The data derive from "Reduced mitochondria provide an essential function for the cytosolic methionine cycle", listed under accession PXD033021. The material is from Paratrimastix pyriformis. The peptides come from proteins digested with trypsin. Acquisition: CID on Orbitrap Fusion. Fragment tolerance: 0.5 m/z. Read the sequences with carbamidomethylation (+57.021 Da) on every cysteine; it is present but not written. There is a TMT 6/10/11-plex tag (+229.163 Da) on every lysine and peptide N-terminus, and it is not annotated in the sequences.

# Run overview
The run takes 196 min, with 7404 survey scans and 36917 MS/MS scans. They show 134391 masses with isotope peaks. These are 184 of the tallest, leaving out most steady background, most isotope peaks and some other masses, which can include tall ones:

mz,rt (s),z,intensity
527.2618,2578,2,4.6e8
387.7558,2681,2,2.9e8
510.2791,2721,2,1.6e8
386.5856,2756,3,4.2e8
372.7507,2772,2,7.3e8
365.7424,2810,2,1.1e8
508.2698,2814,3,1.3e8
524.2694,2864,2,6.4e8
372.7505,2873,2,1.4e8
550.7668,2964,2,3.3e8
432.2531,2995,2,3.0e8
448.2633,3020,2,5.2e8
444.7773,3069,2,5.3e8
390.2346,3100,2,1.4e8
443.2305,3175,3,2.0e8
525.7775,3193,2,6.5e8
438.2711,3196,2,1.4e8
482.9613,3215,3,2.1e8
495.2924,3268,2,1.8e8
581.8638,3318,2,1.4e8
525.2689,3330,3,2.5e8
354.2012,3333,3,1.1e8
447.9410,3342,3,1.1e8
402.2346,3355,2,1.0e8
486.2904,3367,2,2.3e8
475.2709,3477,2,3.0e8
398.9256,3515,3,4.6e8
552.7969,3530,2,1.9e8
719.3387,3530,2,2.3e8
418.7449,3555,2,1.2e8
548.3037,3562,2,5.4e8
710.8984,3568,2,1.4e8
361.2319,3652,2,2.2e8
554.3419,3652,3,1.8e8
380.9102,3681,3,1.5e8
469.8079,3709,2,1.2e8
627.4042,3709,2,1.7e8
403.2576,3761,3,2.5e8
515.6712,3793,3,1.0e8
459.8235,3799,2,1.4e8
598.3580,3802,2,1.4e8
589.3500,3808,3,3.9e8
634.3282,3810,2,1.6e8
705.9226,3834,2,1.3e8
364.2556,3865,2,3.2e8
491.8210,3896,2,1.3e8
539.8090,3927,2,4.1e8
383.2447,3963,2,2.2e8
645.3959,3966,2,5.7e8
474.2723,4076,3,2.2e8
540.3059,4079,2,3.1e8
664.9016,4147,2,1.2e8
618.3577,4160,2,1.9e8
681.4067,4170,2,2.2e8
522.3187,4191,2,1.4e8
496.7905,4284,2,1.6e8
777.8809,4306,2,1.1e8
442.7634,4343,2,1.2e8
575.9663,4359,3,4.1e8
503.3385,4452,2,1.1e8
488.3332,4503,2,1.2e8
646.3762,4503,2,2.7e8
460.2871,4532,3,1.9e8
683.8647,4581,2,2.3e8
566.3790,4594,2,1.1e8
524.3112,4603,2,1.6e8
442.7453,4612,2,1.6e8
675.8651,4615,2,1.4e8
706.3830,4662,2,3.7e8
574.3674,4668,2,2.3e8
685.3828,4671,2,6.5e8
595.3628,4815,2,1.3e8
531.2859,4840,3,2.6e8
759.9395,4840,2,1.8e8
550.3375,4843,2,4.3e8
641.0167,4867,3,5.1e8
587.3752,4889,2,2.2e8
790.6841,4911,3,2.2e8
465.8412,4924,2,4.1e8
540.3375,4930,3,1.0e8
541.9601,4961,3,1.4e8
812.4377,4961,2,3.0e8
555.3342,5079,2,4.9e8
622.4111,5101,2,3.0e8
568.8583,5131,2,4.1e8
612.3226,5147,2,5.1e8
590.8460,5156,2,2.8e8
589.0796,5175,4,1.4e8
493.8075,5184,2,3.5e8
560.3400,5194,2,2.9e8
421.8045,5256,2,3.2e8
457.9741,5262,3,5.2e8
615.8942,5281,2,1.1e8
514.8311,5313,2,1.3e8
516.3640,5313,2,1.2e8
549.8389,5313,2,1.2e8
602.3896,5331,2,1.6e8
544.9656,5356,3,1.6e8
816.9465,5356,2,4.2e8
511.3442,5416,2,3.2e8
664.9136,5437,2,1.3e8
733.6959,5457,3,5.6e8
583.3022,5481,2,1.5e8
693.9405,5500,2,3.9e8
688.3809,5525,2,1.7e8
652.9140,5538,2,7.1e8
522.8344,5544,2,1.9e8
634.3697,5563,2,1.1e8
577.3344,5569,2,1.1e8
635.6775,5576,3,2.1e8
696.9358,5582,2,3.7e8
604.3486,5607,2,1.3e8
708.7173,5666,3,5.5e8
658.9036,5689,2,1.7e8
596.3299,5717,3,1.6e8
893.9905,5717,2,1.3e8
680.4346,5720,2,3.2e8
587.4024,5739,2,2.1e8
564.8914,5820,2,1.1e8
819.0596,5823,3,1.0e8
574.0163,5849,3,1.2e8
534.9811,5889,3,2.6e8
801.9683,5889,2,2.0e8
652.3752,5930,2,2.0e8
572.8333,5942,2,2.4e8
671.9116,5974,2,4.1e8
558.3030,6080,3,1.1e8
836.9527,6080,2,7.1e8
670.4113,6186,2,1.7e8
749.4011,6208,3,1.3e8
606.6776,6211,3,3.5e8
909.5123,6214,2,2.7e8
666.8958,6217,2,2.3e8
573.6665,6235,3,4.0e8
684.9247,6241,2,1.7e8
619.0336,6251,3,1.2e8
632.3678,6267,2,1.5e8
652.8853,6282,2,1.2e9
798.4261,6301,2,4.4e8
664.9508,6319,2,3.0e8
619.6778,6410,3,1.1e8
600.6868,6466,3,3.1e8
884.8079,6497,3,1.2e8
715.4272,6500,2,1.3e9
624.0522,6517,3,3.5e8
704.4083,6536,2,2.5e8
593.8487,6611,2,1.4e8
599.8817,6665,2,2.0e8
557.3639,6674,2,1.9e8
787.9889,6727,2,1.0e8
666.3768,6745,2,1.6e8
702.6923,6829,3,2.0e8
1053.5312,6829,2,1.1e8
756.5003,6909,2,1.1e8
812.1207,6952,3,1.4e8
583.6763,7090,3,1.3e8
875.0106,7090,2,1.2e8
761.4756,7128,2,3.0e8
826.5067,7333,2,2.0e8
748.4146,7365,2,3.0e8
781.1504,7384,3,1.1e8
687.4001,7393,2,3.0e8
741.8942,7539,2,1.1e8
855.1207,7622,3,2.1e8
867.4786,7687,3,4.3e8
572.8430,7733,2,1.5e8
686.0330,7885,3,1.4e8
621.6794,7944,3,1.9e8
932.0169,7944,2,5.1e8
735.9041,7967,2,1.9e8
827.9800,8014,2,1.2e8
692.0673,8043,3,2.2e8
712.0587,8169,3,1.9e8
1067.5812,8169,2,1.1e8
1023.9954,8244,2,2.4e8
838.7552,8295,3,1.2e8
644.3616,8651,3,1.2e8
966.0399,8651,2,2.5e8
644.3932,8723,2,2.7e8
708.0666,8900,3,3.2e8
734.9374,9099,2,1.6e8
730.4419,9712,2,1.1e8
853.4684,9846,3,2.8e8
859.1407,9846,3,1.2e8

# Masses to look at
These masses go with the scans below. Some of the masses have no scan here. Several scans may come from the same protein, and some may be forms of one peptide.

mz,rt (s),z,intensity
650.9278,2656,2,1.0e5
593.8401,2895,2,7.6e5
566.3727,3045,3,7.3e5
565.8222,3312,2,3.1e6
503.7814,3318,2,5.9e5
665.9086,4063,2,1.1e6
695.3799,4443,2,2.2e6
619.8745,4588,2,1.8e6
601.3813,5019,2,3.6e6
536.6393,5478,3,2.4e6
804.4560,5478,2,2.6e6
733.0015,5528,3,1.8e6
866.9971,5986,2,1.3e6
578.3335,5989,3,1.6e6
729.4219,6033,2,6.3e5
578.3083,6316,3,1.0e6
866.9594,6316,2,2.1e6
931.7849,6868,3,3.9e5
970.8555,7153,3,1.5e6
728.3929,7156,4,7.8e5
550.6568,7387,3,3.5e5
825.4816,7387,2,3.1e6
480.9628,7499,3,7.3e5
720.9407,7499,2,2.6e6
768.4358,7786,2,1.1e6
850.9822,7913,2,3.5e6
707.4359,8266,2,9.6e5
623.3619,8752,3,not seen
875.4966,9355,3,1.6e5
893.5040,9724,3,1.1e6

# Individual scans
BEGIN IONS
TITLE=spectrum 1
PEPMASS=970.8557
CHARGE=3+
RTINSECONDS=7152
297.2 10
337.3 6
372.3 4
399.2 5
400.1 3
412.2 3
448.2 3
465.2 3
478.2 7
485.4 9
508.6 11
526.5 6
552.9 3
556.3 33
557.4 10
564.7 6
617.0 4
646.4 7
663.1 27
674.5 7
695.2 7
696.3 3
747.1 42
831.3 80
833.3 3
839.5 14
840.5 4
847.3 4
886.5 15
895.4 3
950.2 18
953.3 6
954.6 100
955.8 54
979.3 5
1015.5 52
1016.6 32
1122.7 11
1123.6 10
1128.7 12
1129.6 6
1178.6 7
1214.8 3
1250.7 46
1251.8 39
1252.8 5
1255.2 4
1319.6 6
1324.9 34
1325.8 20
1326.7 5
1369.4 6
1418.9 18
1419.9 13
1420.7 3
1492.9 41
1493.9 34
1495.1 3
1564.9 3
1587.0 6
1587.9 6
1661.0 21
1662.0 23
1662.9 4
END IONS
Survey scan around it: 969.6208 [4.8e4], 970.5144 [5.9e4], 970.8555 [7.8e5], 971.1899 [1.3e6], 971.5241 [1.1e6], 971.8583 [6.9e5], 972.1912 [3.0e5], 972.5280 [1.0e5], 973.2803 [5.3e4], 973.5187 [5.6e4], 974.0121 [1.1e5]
Peak labels: b2 372.3, b3 485.4, y9^2 508.6, b4 556.3, b4 13C 557.4, y12^2 663.1, y14^2 747.1, y16^2 831.3, b6 839.5, b6 13C 840.5, b7 954.6, y19^2 979.3, y9 1015.5, y9 13C 1016.6, b9 1122.7, y10 1128.7, b10 1250.7, b10 13C 1251.8, y12 1324.9, y12 13C 1325.8, b12 1418.9, b12 13C 1419.9, y14 1492.9, y14 13C 1493.9, b14 1587.0, b14 13C 1587.9, y16 1661.0, y16 13C 1662.0
Sequence: AALAPWDPAQPAPAPVLPAGSHYEVR
Match probability: 0.99
Protein: Exosome complex exonuclease RRP44 (PAPYR_4419, A0ABQ8ULG3)

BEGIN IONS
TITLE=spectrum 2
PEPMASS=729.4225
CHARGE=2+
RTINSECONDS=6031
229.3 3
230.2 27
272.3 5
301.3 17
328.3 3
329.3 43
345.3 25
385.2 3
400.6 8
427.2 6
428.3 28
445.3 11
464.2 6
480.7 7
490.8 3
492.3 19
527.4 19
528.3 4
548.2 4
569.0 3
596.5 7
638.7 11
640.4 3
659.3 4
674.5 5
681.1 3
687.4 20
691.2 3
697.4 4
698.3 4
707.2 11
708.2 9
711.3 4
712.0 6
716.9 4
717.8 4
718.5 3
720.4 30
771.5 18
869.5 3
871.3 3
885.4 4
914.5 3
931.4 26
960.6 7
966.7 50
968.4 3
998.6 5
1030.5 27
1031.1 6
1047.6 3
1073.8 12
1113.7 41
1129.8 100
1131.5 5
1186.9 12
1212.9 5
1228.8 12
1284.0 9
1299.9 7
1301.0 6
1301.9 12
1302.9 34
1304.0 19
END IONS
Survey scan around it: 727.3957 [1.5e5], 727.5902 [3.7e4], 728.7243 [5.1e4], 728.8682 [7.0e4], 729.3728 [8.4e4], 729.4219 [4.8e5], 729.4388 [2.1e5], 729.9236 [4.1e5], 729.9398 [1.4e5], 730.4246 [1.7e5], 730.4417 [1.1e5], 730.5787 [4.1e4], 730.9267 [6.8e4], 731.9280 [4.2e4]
Peak labels: a1 301.3, y3-NH3 328.3, b1 329.3, y3 345.3, b2 428.3, b3 527.4, b3 13C 528.3, y6 674.5, b4 687.4, parent-H2O^2 720.4, y7 771.5, b6 885.4, y8-NH3 914.5, y8 931.4, b7 998.6, y9 1030.5, b8 1113.7, y10 1129.8, b9 1212.9
Sequence: VVVCPTLDVAR
Match probability: 0.99
Protein: Cohesin complex subunit psm1 (PAPYR_10275, A0ABQ8UC22)

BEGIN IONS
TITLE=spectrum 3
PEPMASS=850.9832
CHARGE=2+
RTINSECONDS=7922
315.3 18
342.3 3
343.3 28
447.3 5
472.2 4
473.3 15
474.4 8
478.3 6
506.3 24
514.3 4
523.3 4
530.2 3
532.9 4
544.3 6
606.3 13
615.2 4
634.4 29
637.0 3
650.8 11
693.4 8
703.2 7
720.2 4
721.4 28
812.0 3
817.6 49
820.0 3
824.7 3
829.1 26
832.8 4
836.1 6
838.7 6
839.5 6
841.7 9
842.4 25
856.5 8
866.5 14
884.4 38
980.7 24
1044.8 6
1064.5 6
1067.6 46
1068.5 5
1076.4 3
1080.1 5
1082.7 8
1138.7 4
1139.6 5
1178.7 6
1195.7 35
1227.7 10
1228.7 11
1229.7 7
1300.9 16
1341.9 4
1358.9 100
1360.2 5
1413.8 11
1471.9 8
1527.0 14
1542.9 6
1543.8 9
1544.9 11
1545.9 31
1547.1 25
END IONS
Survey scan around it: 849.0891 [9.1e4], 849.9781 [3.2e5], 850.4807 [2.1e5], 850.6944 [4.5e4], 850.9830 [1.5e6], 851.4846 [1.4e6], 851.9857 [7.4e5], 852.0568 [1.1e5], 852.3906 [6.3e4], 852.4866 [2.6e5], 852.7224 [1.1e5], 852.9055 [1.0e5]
Peak labels: a1 315.3, b1 343.3, a2 478.3, b2 506.3, b3 634.4, b4 721.4, y7 817.6, a5 856.5, b5-H2O 866.5, b5 884.4, y8 980.7, y9 1067.6, y9 13C 1068.5, b7 1082.7, y10-NH3 1178.7, y10 1195.7, b8 1229.7, b9 1300.9, y11-NH3 1341.9, y11 1358.9, b10 1413.8, b11 1527.0
Sequence: IYQSYPTFALLR
Match probability: 0.99
Protein: Exosome complex exonuclease RRP44 (PAPYR_4419, A0ABQ8ULG3)

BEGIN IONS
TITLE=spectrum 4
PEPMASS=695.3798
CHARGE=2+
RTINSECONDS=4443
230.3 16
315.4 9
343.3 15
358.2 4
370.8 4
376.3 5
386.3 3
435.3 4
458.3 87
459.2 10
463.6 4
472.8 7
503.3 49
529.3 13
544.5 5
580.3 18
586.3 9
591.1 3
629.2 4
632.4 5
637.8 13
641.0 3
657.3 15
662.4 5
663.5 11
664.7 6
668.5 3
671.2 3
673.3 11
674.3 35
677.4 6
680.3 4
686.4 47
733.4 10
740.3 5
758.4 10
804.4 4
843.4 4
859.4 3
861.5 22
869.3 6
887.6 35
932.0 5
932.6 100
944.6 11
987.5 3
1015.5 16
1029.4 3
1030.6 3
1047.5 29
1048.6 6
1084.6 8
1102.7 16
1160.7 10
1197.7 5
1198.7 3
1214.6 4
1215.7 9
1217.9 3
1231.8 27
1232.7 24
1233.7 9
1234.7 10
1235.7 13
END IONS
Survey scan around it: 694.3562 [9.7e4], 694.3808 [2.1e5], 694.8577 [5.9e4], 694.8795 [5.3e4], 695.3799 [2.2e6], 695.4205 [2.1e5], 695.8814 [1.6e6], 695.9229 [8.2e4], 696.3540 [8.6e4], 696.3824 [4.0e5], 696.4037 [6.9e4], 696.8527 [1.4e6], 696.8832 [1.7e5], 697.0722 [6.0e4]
Peak labels: a1 315.4, b1 343.3, b2 458.3, b2 13C 459.2, y5 503.3, b3 529.3, b4 586.3, y6 632.4, b5 657.3, parent-H2O^2 686.4, y7 733.4, b6 758.4, y8 804.4, y9-H2O 843.4, y9 861.5, b7 887.6, y10 932.6, b8 944.6, b9 1015.5, y11-H2O 1029.4, y11 1047.5, y11 13C 1048.6, b10-H2O 1084.6, b10 1102.7, b11-H2O 1197.7, b11-H2O 13C 1198.7, b11 1215.7
Sequence: LDAGATEGASLR
Match probability: 0.99
Protein: Uncharacterized protein (PAPYR_4969, A0ABQ8UME4)

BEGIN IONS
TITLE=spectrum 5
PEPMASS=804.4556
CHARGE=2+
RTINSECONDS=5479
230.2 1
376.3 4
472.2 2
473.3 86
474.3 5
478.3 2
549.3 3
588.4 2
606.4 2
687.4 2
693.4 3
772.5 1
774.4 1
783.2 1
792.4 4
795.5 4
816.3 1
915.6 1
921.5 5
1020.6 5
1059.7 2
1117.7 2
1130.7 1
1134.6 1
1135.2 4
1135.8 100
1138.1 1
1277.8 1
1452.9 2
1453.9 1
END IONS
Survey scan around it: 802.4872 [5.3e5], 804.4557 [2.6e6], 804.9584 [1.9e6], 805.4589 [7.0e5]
Peak labels: y1 376.3, y2 473.3, y2 13C 474.3, b3 549.3, y4 687.4, b5 693.4, b6-H2O 774.4, b6 792.4, parent-H2O^2 795.5, b7 921.5, b8 1020.6, b9-H2O 1117.7, b9 1135.8
Sequence: TFAGSVEVDPK
Match probability: 0.99
Protein: Exosome complex exonuclease RRP44 (PAPYR_4419, A0ABQ8ULG3)

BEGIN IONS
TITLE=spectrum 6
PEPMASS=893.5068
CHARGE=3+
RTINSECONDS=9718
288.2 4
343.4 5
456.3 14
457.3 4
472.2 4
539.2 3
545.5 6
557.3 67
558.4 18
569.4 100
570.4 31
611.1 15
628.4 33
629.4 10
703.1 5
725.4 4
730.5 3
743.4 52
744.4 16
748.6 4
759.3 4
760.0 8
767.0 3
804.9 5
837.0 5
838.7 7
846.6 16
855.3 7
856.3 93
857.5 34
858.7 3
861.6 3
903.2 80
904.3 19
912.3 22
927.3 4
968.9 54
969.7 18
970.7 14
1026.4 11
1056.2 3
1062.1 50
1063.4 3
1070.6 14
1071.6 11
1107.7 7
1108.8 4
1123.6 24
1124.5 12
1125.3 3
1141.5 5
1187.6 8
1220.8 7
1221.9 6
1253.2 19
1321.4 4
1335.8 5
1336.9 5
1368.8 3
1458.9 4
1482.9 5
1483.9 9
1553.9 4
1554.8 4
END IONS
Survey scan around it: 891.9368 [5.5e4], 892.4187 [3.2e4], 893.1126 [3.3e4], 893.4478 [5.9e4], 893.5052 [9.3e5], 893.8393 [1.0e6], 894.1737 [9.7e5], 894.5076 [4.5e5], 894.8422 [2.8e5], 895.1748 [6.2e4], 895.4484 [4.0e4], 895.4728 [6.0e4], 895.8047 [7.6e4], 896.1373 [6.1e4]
Peak labels: y2 288.2, b1 343.4, b2 456.3, b2 13C 457.3, y5 557.3, y5 13C 558.4, b3 569.4, b3 13C 570.4, b9^2 611.1, y6 628.4, y6 13C 629.4, y7-H2O 725.4, y7 743.4, y7 13C 744.4, b11^2 748.6, b12^2 804.9, b13-H2O^2 846.6, y8 856.3, y8 13C 857.5, b14-H2O^2 903.2, b14^2 912.3, b15^2 968.9, b16^2 1026.4, b17^2 1062.1, y10 1070.6, y10 13C 1071.6, b8 1107.7, b8 13C 1108.8, b20-H2O^2 or b20-NH3^2 1187.6, b9 1220.8, b9 13C 1221.9, b21^2 1253.2, b10 1335.8, b10 13C 1336.9, y13 1458.9, y14-NH3 1554.8
Sequence: ILLPPESQIDCLTIIDAPTAIR
Match probability: 0.99
Protein: Exosome complex exonuclease RRP44 (PAPYR_4419, A0ABQ8ULG3)

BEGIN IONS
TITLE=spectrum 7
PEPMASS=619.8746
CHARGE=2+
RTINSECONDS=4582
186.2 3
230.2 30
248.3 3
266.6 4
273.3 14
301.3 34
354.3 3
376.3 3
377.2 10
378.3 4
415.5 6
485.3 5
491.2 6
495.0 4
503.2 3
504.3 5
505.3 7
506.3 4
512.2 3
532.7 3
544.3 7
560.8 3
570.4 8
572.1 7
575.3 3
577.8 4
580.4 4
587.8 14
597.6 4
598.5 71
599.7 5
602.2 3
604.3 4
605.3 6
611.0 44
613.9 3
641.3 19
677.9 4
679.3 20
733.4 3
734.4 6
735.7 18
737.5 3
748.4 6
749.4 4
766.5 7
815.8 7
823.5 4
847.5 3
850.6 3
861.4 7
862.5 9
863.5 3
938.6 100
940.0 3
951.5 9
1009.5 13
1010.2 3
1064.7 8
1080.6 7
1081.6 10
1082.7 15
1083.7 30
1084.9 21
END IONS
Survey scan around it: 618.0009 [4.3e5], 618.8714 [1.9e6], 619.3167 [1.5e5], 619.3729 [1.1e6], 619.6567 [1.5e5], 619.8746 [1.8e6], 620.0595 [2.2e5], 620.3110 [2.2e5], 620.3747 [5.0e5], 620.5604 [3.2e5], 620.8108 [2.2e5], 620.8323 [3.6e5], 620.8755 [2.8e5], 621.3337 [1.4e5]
Peak labels: a1 273.3, b1 301.3, b3 485.3, y5 544.3, a4 570.4, b4-H2O 580.4, b4 598.5, parent-H2O^2 611.0, y6 641.3, y7-NH3 737.5, b6 766.5, y9 938.6, b8 951.5, b9 1064.7
Sequence: APSLPAGQLR
Match probability: 0.99
Protein: Exosome complex exonuclease RRP44 (PAPYR_4419, A0ABQ8ULG3)

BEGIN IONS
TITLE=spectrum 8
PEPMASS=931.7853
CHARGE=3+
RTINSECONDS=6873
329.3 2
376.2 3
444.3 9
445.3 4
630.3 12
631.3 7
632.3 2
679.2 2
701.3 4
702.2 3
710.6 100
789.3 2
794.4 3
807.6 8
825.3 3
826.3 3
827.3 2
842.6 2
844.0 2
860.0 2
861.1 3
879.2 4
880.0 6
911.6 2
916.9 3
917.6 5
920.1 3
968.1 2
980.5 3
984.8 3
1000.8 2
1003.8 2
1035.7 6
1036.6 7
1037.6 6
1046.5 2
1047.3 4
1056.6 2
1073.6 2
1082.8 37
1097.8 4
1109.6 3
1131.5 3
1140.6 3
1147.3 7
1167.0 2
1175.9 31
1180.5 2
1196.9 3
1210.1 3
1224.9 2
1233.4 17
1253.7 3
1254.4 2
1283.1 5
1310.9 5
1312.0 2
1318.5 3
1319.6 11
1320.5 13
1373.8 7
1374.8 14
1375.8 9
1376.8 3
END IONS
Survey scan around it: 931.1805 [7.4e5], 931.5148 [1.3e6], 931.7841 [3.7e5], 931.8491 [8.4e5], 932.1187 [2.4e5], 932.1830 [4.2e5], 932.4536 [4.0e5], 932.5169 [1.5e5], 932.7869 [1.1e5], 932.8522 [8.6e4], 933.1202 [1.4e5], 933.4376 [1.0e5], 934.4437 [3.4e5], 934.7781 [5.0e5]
Peak labels: y1 376.2, y5 794.4, b14^2 807.6, y6 980.5, y7 1109.6, y8 1180.5
Sequence: QTAGGQGLDEEGQLAEWDDGMK
Match probability: 0.90
Protein: Hydrocephalus-inducing protein (PAPYR_1595, A0ABQ8UX09)

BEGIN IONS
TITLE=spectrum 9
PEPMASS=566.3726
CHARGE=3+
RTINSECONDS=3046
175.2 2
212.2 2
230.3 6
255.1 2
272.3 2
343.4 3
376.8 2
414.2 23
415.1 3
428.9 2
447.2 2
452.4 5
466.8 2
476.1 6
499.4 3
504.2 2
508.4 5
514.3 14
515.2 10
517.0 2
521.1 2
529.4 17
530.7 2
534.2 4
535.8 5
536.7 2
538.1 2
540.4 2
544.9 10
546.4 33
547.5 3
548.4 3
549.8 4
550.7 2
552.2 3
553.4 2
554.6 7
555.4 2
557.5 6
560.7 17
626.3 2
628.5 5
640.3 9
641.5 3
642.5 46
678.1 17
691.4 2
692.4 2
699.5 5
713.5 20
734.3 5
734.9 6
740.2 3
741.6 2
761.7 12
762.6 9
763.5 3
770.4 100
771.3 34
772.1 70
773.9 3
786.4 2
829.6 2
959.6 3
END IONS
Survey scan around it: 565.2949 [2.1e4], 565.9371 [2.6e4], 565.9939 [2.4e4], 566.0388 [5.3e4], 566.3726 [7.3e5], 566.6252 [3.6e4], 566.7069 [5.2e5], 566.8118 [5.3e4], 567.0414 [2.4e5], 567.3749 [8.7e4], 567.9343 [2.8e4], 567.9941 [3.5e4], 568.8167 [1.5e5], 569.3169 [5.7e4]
Peak labels: none made
Sequence: unknown

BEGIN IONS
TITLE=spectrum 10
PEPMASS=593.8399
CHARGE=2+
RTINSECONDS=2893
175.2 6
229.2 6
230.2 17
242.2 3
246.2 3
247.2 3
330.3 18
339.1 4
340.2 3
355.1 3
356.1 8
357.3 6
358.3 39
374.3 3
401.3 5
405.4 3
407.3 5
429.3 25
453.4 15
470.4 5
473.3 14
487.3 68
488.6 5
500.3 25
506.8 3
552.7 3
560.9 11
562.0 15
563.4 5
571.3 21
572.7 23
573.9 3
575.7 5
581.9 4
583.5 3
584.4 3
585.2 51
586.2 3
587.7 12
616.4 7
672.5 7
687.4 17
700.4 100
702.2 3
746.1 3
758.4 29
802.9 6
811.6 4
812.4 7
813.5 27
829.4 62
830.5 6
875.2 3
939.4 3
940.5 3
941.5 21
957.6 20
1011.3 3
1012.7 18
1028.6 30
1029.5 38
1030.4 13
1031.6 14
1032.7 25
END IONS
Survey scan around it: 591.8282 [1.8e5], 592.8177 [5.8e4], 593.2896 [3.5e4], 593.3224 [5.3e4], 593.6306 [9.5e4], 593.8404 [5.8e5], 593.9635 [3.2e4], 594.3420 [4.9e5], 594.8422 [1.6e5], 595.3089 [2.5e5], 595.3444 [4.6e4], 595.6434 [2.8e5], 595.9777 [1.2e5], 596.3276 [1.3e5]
Peak labels: y1 175.2, y2-NH3 229.2, y2 246.2, a1 330.3, b1 358.3, y3 374.3, a2 401.3, b2 429.3, y4 487.3, b3 500.3, b4 571.3, parent-H2O^2 585.2, y5 616.4, y6 687.4, b5 700.4, y7 758.4, y8-NH3 812.4, b6 813.5, y8 829.4, y8 13C 830.5, b7 941.5, b8 1012.7
Sequence: QAAAELQAR
Match probability: 0.99
Protein: Uncharacterized protein (PAPYR_4969, A0ABQ8UME4)

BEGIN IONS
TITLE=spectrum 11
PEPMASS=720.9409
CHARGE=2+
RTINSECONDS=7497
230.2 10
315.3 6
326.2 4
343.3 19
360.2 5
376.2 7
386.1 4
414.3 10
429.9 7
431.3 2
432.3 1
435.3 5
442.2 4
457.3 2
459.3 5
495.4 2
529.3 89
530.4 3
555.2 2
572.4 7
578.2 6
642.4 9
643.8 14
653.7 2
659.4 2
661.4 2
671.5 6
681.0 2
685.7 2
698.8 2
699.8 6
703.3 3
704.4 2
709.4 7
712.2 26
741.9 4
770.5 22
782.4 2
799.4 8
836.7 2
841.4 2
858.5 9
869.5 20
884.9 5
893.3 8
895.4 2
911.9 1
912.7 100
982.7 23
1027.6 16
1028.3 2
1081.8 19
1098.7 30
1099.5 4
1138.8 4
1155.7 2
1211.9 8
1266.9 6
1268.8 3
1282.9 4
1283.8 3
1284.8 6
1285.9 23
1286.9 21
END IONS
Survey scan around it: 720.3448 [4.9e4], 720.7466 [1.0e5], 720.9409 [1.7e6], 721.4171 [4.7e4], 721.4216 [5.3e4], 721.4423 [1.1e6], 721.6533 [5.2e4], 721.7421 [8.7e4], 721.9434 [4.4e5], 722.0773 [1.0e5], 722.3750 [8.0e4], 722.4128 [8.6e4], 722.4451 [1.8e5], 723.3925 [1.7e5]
Peak labels: a1 315.3, b1 343.3, y3 360.2, b2 414.3, y4-NH3 442.2, y4 459.3, b3 529.3, b3 13C 530.4, y5 572.4, b4 642.4, y6 671.5, parent-H2O^2 712.2, b5 770.5, y7 799.4, b6 869.5, y8 912.7, b7 982.7, y9 1027.6, b8 1081.8, y10 1098.7, y10 13C 1099.5, b9 1138.8, b10 1266.9
Sequence: LADLQVLVGQR
Match probability: 0.99
Protein: Exosome complex exonuclease RRP44 (PAPYR_4419, A0ABQ8ULG3)

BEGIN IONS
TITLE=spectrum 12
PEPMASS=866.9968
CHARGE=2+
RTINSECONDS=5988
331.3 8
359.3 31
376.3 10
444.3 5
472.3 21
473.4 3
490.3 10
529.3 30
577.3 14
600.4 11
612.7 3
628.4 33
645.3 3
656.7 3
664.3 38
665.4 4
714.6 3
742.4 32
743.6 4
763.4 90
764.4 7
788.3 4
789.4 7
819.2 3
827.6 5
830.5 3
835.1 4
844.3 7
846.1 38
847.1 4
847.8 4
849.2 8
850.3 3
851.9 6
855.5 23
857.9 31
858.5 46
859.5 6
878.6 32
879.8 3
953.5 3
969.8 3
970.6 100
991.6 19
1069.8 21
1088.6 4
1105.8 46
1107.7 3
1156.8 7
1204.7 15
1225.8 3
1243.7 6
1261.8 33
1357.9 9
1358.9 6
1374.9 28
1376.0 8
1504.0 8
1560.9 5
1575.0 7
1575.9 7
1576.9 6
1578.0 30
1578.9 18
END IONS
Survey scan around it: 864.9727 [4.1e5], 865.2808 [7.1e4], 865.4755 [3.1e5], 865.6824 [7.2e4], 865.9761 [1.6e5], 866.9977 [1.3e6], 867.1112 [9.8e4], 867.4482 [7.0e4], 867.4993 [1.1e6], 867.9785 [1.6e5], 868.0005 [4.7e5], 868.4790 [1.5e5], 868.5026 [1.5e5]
Peak labels: a1 331.3, b1 359.3, y1 376.3, a2 444.3, b2 472.3, y2 490.3, b3 529.3, y3 577.3, a4 600.4, b4 628.4, y4 664.3, y4 13C 665.4, a5 714.6, b5 742.4, y5 763.4, y5 13C 764.4, a6 827.6, b6 855.5, parent-H2O^2 857.9, y6 878.6, b7-NH3 953.5, b7 970.6, y7 991.6, b8 1069.8, y8-NH3 1088.6, y8 1105.8, b9 1156.8, y9 1204.7, b10-H2O 1225.8, y10 1261.8, b11 or y11-NH3 1357.9, y11 1374.9, y11 13C 1376.0
Sequence: ELGVNIDVSSNK
Match probability: 0.99
Protein: Exosome complex exonuclease RRP44 (PAPYR_4419, A0ABQ8ULG3)

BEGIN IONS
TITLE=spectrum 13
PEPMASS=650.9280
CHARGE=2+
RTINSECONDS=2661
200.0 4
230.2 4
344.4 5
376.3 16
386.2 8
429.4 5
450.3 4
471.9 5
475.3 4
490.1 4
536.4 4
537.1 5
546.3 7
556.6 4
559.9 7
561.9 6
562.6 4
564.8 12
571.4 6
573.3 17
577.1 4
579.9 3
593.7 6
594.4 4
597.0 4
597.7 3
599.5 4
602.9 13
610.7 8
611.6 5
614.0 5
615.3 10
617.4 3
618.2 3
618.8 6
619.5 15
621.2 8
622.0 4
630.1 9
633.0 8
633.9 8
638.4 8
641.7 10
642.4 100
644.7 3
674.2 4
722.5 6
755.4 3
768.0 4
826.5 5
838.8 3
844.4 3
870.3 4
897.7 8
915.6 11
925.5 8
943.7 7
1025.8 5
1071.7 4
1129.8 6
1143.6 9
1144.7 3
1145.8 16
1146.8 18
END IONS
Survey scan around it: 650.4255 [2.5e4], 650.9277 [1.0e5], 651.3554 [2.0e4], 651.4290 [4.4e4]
Peak labels: y1 376.3, b1 386.2, y2 475.3, y3 546.3, parent-H2O^2 641.7, b5 755.4, b6 826.5, y6 844.4, y7 915.6, b7 925.5
Sequence: RAVAQAVK
Match probability: 0.90
Protein: Exosome complex exonuclease RRP44 (PAPYR_4419, A0ABQ8ULG3)

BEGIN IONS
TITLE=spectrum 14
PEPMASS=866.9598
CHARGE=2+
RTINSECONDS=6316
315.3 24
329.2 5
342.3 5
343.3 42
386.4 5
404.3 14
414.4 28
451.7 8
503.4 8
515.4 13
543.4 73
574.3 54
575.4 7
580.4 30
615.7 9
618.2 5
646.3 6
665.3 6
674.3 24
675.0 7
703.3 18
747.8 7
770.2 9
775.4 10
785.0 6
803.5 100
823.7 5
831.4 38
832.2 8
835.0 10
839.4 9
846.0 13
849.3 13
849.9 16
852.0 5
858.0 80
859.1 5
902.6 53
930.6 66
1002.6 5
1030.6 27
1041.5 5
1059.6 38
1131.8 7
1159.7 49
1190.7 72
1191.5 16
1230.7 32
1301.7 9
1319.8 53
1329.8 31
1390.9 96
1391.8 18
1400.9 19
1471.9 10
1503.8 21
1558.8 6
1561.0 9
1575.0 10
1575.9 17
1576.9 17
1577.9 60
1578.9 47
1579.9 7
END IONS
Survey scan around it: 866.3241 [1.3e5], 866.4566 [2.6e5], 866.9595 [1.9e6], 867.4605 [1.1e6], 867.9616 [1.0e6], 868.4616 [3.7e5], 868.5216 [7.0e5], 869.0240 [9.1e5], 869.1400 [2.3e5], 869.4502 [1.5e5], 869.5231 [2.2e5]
Peak labels: a1 or y3-H2O 315.3, b1 343.3, y4 404.3, b2 414.4, y5 503.4, a3 515.4, b3 543.4, y6 574.3, y6 13C 575.4, a4 646.3, b4 674.3, y7 703.3, b5 803.5, y8 831.4, y8 13C 832.2, parent-H2O^2 858.0, b6 902.6, y9 930.6, a7 1002.6, b7 1030.6, y10-H2O 1041.5, y10 1059.6, a8 1131.8, b8 1159.7, y11 1190.7, y11 13C 1191.5, b9 1230.7, y12-H2O or a10 1301.7, y12 1319.8, b10 1329.8, y13 1390.9, y13 13C 1391.8, b11 1400.9, b12 1471.9, b13 1558.8
Sequence: LAEMEVQEAVAASR
Match probability: 0.99
Protein: Exosome complex exonuclease RRP44 (PAPYR_4419, A0ABQ8ULG3)

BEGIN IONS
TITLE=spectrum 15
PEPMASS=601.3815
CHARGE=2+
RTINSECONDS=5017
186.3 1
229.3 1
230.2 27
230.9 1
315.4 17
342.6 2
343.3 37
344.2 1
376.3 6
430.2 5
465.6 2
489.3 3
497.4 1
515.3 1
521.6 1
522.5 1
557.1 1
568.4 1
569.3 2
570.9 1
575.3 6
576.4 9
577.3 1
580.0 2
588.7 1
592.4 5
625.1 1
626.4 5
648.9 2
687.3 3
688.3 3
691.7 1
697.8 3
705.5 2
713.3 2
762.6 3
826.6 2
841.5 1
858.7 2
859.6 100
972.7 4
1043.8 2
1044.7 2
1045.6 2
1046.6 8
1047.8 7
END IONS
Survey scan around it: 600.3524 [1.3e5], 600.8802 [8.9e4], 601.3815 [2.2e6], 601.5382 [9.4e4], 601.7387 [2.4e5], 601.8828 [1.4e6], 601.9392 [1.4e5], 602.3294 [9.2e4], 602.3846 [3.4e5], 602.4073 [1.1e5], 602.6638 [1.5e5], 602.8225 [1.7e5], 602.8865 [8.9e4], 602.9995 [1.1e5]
Peak labels: a1 315.4, b1 343.3, y1 376.3, y6^2 430.2, y2 489.3, y3 576.4, y3 13C 577.3, parent-H2O^2 592.4, b4 626.4, y4-H2O 687.3, y4-NH3 688.3, y5 762.6, b6 826.6, y6 859.6
Sequence: LPGESLK
Match probability: 0.99
Protein: Exosome complex exonuclease RRP44 (PAPYR_4419, A0ABQ8ULG3)

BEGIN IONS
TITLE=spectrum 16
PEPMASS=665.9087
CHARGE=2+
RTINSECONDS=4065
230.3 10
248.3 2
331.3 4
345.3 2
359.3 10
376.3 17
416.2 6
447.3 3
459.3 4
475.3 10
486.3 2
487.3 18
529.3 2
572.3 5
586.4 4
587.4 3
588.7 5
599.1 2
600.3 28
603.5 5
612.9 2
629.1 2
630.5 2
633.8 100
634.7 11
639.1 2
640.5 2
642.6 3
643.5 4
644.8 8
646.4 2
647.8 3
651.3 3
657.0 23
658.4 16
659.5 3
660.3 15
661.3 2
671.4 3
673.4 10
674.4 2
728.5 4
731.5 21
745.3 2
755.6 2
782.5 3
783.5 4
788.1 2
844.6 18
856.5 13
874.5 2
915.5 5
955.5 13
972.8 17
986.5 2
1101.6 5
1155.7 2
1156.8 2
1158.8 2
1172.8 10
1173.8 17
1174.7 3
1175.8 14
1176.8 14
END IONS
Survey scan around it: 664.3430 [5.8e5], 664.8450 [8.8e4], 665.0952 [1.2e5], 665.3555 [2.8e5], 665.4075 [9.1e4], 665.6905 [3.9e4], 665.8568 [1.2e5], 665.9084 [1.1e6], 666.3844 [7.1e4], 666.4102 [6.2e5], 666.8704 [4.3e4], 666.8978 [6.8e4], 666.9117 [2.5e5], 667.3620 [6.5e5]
Peak labels: a1 331.3, b1 or y1-NH3 359.3, y1 376.3, b2 416.2, a3 459.3, y2 475.3, b3 487.3, y3-NH3 586.4, b4 600.3, y3 603.5, parent-H2O^2 657.0, y4 660.3, y4 13C 661.3, b5 671.4, b6 728.5, y5 731.5, y6 844.6, b7 856.5, y7 915.5, b8 955.5, y8 972.8
Sequence: EGALAGQVK
Match probability: 0.99
Protein: Hydrocephalus-inducing protein (PAPYR_1595, A0ABQ8UX09)

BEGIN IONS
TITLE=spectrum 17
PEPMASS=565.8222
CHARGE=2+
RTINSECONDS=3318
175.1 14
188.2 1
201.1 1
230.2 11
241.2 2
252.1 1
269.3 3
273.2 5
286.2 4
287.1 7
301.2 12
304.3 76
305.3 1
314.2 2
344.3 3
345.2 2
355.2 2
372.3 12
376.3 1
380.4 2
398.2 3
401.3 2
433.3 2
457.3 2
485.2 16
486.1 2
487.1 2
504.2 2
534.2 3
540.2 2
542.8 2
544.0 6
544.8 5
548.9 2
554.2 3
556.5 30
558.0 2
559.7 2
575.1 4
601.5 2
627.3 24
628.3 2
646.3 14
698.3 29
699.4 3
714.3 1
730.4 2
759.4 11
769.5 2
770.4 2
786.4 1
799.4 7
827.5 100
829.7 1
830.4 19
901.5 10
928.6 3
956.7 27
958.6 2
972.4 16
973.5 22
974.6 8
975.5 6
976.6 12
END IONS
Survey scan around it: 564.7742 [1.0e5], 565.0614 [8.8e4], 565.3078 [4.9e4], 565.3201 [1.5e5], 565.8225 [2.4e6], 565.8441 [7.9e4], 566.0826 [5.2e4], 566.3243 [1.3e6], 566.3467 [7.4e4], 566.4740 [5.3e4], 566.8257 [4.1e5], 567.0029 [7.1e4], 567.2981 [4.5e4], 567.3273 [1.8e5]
Peak labels: y1 175.1, a1 273.2, y2-H2O 286.2, y2-NH3 287.1, b1 301.2, y2 304.3, a2 344.3, b2 372.3, y7^2 380.4, a3 457.3, b3 485.2, y4 504.2, b4 556.5, b5 627.3, y6 646.3, b6 698.3, b6 13C 699.4, y7 759.4, a7 799.4, b7 827.5, y8 830.4, a8 928.6, b8 956.7
Sequence: AALAAAEER
Match probability: 0.99
Protein: Uncharacterized protein (PAPYR_4969, A0ABQ8UME4)

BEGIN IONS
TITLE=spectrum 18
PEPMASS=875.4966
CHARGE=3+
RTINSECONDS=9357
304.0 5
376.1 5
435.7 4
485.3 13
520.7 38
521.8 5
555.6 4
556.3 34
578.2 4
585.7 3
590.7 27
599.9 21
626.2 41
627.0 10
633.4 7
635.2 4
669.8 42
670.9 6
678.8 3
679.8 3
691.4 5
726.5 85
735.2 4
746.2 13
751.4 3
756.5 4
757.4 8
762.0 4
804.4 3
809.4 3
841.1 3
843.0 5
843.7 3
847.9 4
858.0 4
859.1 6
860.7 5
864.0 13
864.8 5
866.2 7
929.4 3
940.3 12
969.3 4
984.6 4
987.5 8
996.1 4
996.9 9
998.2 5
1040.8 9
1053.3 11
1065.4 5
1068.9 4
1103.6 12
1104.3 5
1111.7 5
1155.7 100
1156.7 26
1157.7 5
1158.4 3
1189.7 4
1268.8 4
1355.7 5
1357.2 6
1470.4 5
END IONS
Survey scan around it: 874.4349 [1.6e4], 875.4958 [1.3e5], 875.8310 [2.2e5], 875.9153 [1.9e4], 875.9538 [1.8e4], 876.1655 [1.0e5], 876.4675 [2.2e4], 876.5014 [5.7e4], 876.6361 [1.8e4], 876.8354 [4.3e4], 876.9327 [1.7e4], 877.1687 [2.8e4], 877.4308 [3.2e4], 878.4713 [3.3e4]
Peak labels: b7^2 or y9-H2O^2 485.3, b8^2 or y4 520.7, b9^2 556.3, b10^2 599.9, y5 633.4, b13-H2O^2 726.5, y6 746.2, b18^2 940.3, y9 987.5, b19^2 996.9, b8 or y21-H2O^2 1040.8, b20^2 1053.3, b21^2 1103.6, b9 1111.7, y11 1155.7, y11 13C 1156.7, y12 1268.8, y13 1355.7
Sequence: TVPTELVAASASLPAGAILITDER
Match probability: 0.99
Protein: Kinesin-II 85 kDa subunit (PAPYR_5691, A0ABQ8UGW7)

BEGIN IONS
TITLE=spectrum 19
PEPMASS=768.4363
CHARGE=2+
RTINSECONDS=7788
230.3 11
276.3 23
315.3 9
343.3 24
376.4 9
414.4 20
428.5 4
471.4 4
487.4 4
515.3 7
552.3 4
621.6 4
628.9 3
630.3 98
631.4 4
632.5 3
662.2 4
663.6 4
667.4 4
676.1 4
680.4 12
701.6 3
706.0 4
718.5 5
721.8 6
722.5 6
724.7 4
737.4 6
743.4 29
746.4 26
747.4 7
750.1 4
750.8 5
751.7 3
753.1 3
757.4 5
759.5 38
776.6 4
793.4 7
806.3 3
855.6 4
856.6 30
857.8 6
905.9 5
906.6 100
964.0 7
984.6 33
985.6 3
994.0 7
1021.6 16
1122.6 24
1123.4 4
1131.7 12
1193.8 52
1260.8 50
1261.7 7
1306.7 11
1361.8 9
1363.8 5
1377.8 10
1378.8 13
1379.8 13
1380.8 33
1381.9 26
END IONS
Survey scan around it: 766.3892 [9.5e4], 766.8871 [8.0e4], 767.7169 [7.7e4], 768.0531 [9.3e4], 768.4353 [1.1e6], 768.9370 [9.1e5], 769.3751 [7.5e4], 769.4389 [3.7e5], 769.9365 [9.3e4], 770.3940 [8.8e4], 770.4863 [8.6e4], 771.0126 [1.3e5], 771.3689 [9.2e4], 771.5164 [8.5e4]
Peak labels: y2 276.3, a1 315.3, b1 343.3, b2 414.4, a3 487.4, b3 515.3, y4 552.3, b4 630.3, b4 13C 631.4, y5 680.4, b5 743.4, parent-H2O^2 759.5, y6 793.4, b6 856.6, y7 906.6, b7 984.6, b7 13C 985.6, y8 1021.6, y9 1122.6, b8 1131.7, y10 1193.8, b9 1260.8, b9 13C 1261.7, b10 1361.8
Sequence: LATDLLQFETR
Match probability: 0.99
Protein: Cohesin complex subunit psm1 (PAPYR_10275, A0ABQ8UC22)

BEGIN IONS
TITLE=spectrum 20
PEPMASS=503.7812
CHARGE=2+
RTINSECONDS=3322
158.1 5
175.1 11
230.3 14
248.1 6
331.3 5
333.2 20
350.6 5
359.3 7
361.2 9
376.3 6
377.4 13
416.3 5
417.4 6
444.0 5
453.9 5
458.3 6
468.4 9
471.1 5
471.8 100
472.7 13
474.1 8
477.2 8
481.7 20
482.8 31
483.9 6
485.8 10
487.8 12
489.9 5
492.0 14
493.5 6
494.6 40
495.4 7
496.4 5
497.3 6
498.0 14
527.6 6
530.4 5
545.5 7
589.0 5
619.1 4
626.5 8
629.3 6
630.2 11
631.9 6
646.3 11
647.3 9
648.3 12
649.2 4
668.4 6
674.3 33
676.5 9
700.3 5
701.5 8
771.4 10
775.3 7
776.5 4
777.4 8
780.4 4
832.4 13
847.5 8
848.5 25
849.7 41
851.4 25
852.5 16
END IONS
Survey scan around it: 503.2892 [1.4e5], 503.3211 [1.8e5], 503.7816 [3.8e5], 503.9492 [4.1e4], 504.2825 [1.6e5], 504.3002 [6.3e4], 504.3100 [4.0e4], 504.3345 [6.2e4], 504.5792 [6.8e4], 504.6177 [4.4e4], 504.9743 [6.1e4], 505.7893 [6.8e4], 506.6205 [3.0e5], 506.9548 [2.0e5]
Peak labels: y1-NH3 158.1, y1 175.1, y3 or a1 333.2, b1 361.2, parent-H2O^2 494.6, b3 545.5, y6-NH3 629.3, y6 646.3, b4 674.3, b5 775.3, b6 832.4
Sequence: MLAETGR
Match probability: 0.65
Protein: Kinesin-II 85 kDa subunit (PAPYR_5691, A0ABQ8UGW7), if the peptide is right

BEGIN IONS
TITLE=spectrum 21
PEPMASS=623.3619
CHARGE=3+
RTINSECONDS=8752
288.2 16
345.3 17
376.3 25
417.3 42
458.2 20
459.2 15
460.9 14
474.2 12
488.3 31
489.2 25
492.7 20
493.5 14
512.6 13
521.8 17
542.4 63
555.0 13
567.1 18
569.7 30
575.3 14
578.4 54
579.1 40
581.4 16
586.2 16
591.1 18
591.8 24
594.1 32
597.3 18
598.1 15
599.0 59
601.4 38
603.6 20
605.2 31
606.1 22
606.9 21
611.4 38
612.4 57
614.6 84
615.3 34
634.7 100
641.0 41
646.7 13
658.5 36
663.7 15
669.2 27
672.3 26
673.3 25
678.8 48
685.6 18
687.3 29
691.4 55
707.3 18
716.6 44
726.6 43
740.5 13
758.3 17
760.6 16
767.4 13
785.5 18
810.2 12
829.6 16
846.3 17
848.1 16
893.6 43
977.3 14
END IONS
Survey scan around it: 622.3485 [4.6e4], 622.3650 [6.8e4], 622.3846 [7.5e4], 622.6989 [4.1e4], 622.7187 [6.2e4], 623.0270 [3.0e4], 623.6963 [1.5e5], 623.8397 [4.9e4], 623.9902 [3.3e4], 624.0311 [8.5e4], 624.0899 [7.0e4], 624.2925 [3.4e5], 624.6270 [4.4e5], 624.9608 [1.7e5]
Peak labels: y2 288.2, y3 417.3, y4 488.3, b7^2 492.7, b8^2 542.4, b3 586.2, y11^2 591.8, b9^2 599.0, y5 601.4, b10^2 634.7, y6 672.3, b4 687.3, b11^2 691.4, b12^2 726.6, b5-NH3 or y7-H2O 767.4, y7 785.5
Sequence: QDLTPAEVIALAEIR
Match probability: 0.98
Protein: Uncharacterized protein (PAPYR_1288, A0ABQ8UX21)

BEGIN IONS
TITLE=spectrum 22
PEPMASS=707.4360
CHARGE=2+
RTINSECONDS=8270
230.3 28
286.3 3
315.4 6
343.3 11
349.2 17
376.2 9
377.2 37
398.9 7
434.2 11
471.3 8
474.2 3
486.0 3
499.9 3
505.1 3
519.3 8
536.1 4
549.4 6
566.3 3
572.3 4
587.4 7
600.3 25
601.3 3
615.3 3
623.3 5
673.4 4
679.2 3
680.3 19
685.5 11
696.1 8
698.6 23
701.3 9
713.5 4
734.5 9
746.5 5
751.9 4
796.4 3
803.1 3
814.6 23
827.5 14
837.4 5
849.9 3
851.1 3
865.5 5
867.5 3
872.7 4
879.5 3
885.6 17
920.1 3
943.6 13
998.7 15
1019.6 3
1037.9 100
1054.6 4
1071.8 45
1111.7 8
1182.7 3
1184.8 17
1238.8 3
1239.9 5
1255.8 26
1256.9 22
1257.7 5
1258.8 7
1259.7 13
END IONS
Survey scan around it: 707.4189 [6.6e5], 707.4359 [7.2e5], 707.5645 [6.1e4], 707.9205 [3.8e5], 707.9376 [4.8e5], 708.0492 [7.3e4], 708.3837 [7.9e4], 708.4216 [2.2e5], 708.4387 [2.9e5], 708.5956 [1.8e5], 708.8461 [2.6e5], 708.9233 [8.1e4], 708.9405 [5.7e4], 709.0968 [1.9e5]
Peak labels: y3-NH3 286.3, a1 315.4, b1 343.3, b2 471.3, a3 572.3, b3 or y6 600.3, a4 685.5, parent-H2O^2 698.6, b4 713.5, y8 or b5 814.6, b6-H2O 867.5, b6 885.6, y9 943.6, b7 998.7, y10-NH3 1054.6, y10 1071.8, b8 1111.7, b9 1182.7, b10 1239.9
Sequence: IQEITALIAGR
Match probability: 0.99
Protein: Uncharacterized protein (PAPYR_4969, A0ABQ8UME4)

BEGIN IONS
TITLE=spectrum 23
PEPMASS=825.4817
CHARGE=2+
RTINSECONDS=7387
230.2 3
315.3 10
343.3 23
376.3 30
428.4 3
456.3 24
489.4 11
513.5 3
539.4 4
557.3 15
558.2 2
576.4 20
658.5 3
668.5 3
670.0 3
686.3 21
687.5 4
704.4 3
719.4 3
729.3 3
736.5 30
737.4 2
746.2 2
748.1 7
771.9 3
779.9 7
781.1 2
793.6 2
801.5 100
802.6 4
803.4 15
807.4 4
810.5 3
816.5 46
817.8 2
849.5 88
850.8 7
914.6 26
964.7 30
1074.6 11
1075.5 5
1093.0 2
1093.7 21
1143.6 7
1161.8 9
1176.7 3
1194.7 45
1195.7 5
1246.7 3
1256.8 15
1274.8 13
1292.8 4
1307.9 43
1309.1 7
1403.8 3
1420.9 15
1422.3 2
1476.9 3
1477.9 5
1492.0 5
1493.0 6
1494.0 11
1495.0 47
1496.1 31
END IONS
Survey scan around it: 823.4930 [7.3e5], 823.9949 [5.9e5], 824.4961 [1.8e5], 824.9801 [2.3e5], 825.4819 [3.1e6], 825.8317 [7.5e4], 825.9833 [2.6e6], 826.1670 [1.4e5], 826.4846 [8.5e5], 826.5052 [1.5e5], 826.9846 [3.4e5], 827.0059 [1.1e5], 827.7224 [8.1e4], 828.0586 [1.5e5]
Peak labels: a1 315.3, b1 343.3, y1 376.3, a2 428.4, b2 456.3, y2 489.4, b3-H2O 539.4, b3 557.3, b3 13C 558.2, y3 576.4, a4 658.5, b4-H2O 668.5, b4 686.3, b4 13C 687.5, y4-NH3 719.4, y4 736.5, y4 13C 737.4, b5 801.5, b5 13C 802.6, parent-H2O^2 816.5, y5 849.5, b6 914.6, y6 964.7, b7 1074.6, y7 1093.7, b8-H2O 1143.6, b8 1161.8, y8-H2O 1176.7, y8 1194.7, y8 13C 1195.7, a9 1246.7, b9-H2O 1256.8, b9 1274.8, y9 1307.9
Sequence: LLTEDLCSLK
Match probability: 0.99
Protein: Exosome complex exonuclease RRP44 (PAPYR_4419, A0ABQ8ULG3)

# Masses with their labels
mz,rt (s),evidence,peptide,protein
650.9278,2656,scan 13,RAVAQAVK,Exosome complex exonuclease RRP44 (A0ABQ8ULG3)
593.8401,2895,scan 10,QAAAELQAR,Uncharacterized protein (A0ABQ8UME4)
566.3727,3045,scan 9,not assigned,-
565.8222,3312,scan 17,AALAAAEER,Uncharacterized protein (A0ABQ8UME4)
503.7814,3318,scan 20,MLAETGR (uncertain),"Kinesin-II 85 kDa subunit (A0ABQ8UGW7), if the peptide is right"
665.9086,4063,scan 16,EGALAGQVK,Hydrocephalus-inducing protein (A0ABQ8UX09)
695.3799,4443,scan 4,LDAGATEGASLR,Uncharacterized protein (A0ABQ8UME4)
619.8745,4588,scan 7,APSLPAGQLR,Exosome complex exonuclease RRP44 (A0ABQ8ULG3)
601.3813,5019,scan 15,LPGESLK,Exosome complex exonuclease RRP44 (A0ABQ8ULG3)
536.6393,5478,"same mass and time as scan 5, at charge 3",TFAGSVEVDPK,Exosome complex exonuclease RRP44 (A0ABQ8ULG3)
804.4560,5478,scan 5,TFAGSVEVDPK,Exosome complex exonuclease RRP44 (A0ABQ8ULG3)
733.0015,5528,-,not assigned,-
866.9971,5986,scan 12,ELGVNIDVSSNK,Exosome complex exonuclease RRP44 (A0ABQ8ULG3)
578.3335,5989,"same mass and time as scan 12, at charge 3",ELGVNIDVSSNK,Exosome complex exonuclease RRP44 (A0ABQ8ULG3)
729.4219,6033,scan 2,VVVCPTLDVAR,Cohesin complex subunit psm1 (A0ABQ8UC22)
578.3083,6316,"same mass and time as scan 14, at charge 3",LAEMEVQEAVAASR,Exosome complex exonuclease RRP44 (A0ABQ8ULG3)
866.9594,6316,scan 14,LAEMEVQEAVAASR,Exosome complex exonuclease RRP44 (A0ABQ8ULG3)
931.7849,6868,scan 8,QTAGGQGLDEEGQLAEWDDGMK,Hydrocephalus-inducing protein (A0ABQ8UX09)
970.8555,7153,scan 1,AALAPWDPAQPAPAPVLPAGSHYEVR,Exosome complex exonuclease RRP44 (A0ABQ8ULG3)
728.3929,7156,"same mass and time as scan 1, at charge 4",AALAPWDPAQPAPAPVLPAGSHYEVR,Exosome complex exonuclease RRP44 (A0ABQ8ULG3)
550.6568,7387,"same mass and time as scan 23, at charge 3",LLTEDLCSLK,Exosome complex exonuclease RRP44 (A0ABQ8ULG3)
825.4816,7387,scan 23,LLTEDLCSLK,Exosome complex exonuclease RRP44 (A0ABQ8ULG3)
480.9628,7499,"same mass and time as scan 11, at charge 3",LADLQVLVGQR,Exosome complex exonuclease RRP44 (A0ABQ8ULG3)
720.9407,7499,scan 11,LADLQVLVGQR,Exosome complex exonuclease RRP44 (A0ABQ8ULG3)
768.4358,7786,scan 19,LATDLLQFETR,Cohesin complex subunit psm1 (A0ABQ8UC22)
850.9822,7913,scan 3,IYQSYPTFALLR,Exosome complex exonuclease RRP44 (A0ABQ8ULG3)
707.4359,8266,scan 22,IQEITALIAGR,Uncharacterized protein (A0ABQ8UME4)
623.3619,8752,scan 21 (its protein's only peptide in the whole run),QDLTPAEVIALAEIR,Uncharacterized protein (A0ABQ8UX21) (rests on one peptide)
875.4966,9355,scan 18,TVPTELVAASASLPAGAILITDER,Kinesin-II 85 kDa subunit (A0ABQ8UGW7)
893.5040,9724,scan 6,ILLPPESQIDCLTIIDAPTAIR,Exosome complex exonuclease RRP44 (A0ABQ8ULG3)

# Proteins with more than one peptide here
- Scans 1, 3, 5, 6, 7, 11, 12, 13, 14, 15 and 23: 11 peptides of Exosome complex exonuclease RRP44 (PAPYR_4419, A0ABQ8ULG3). These scans cover residues 52-73, 134-140, 267-277, 398-411, 441-461, 643-652, 778-789, 808-819, 1020-1045 and 1095-1102 of its 1204 residues.
- Scans 2 and 19: 2 peptides of Cohesin complex subunit psm1 (PAPYR_10275, A0ABQ8UC22). These scans cover residues 135-145 and 157-167 of its 275 residues.
- Scans 4, 10, 17 and 22: 4 peptides of Uncharacterized protein (PAPYR_4969, A0ABQ8UME4). These scans cover residues 644-652, 852-872 and 1143-1153 of its 1233 residues.
- Scans 8 and 16: 2 peptides of Hydrocephalus-inducing protein (PAPYR_1595, A0ABQ8UX09). These scans cover residues 897-918 and 2259-2267 of its 2640 residues.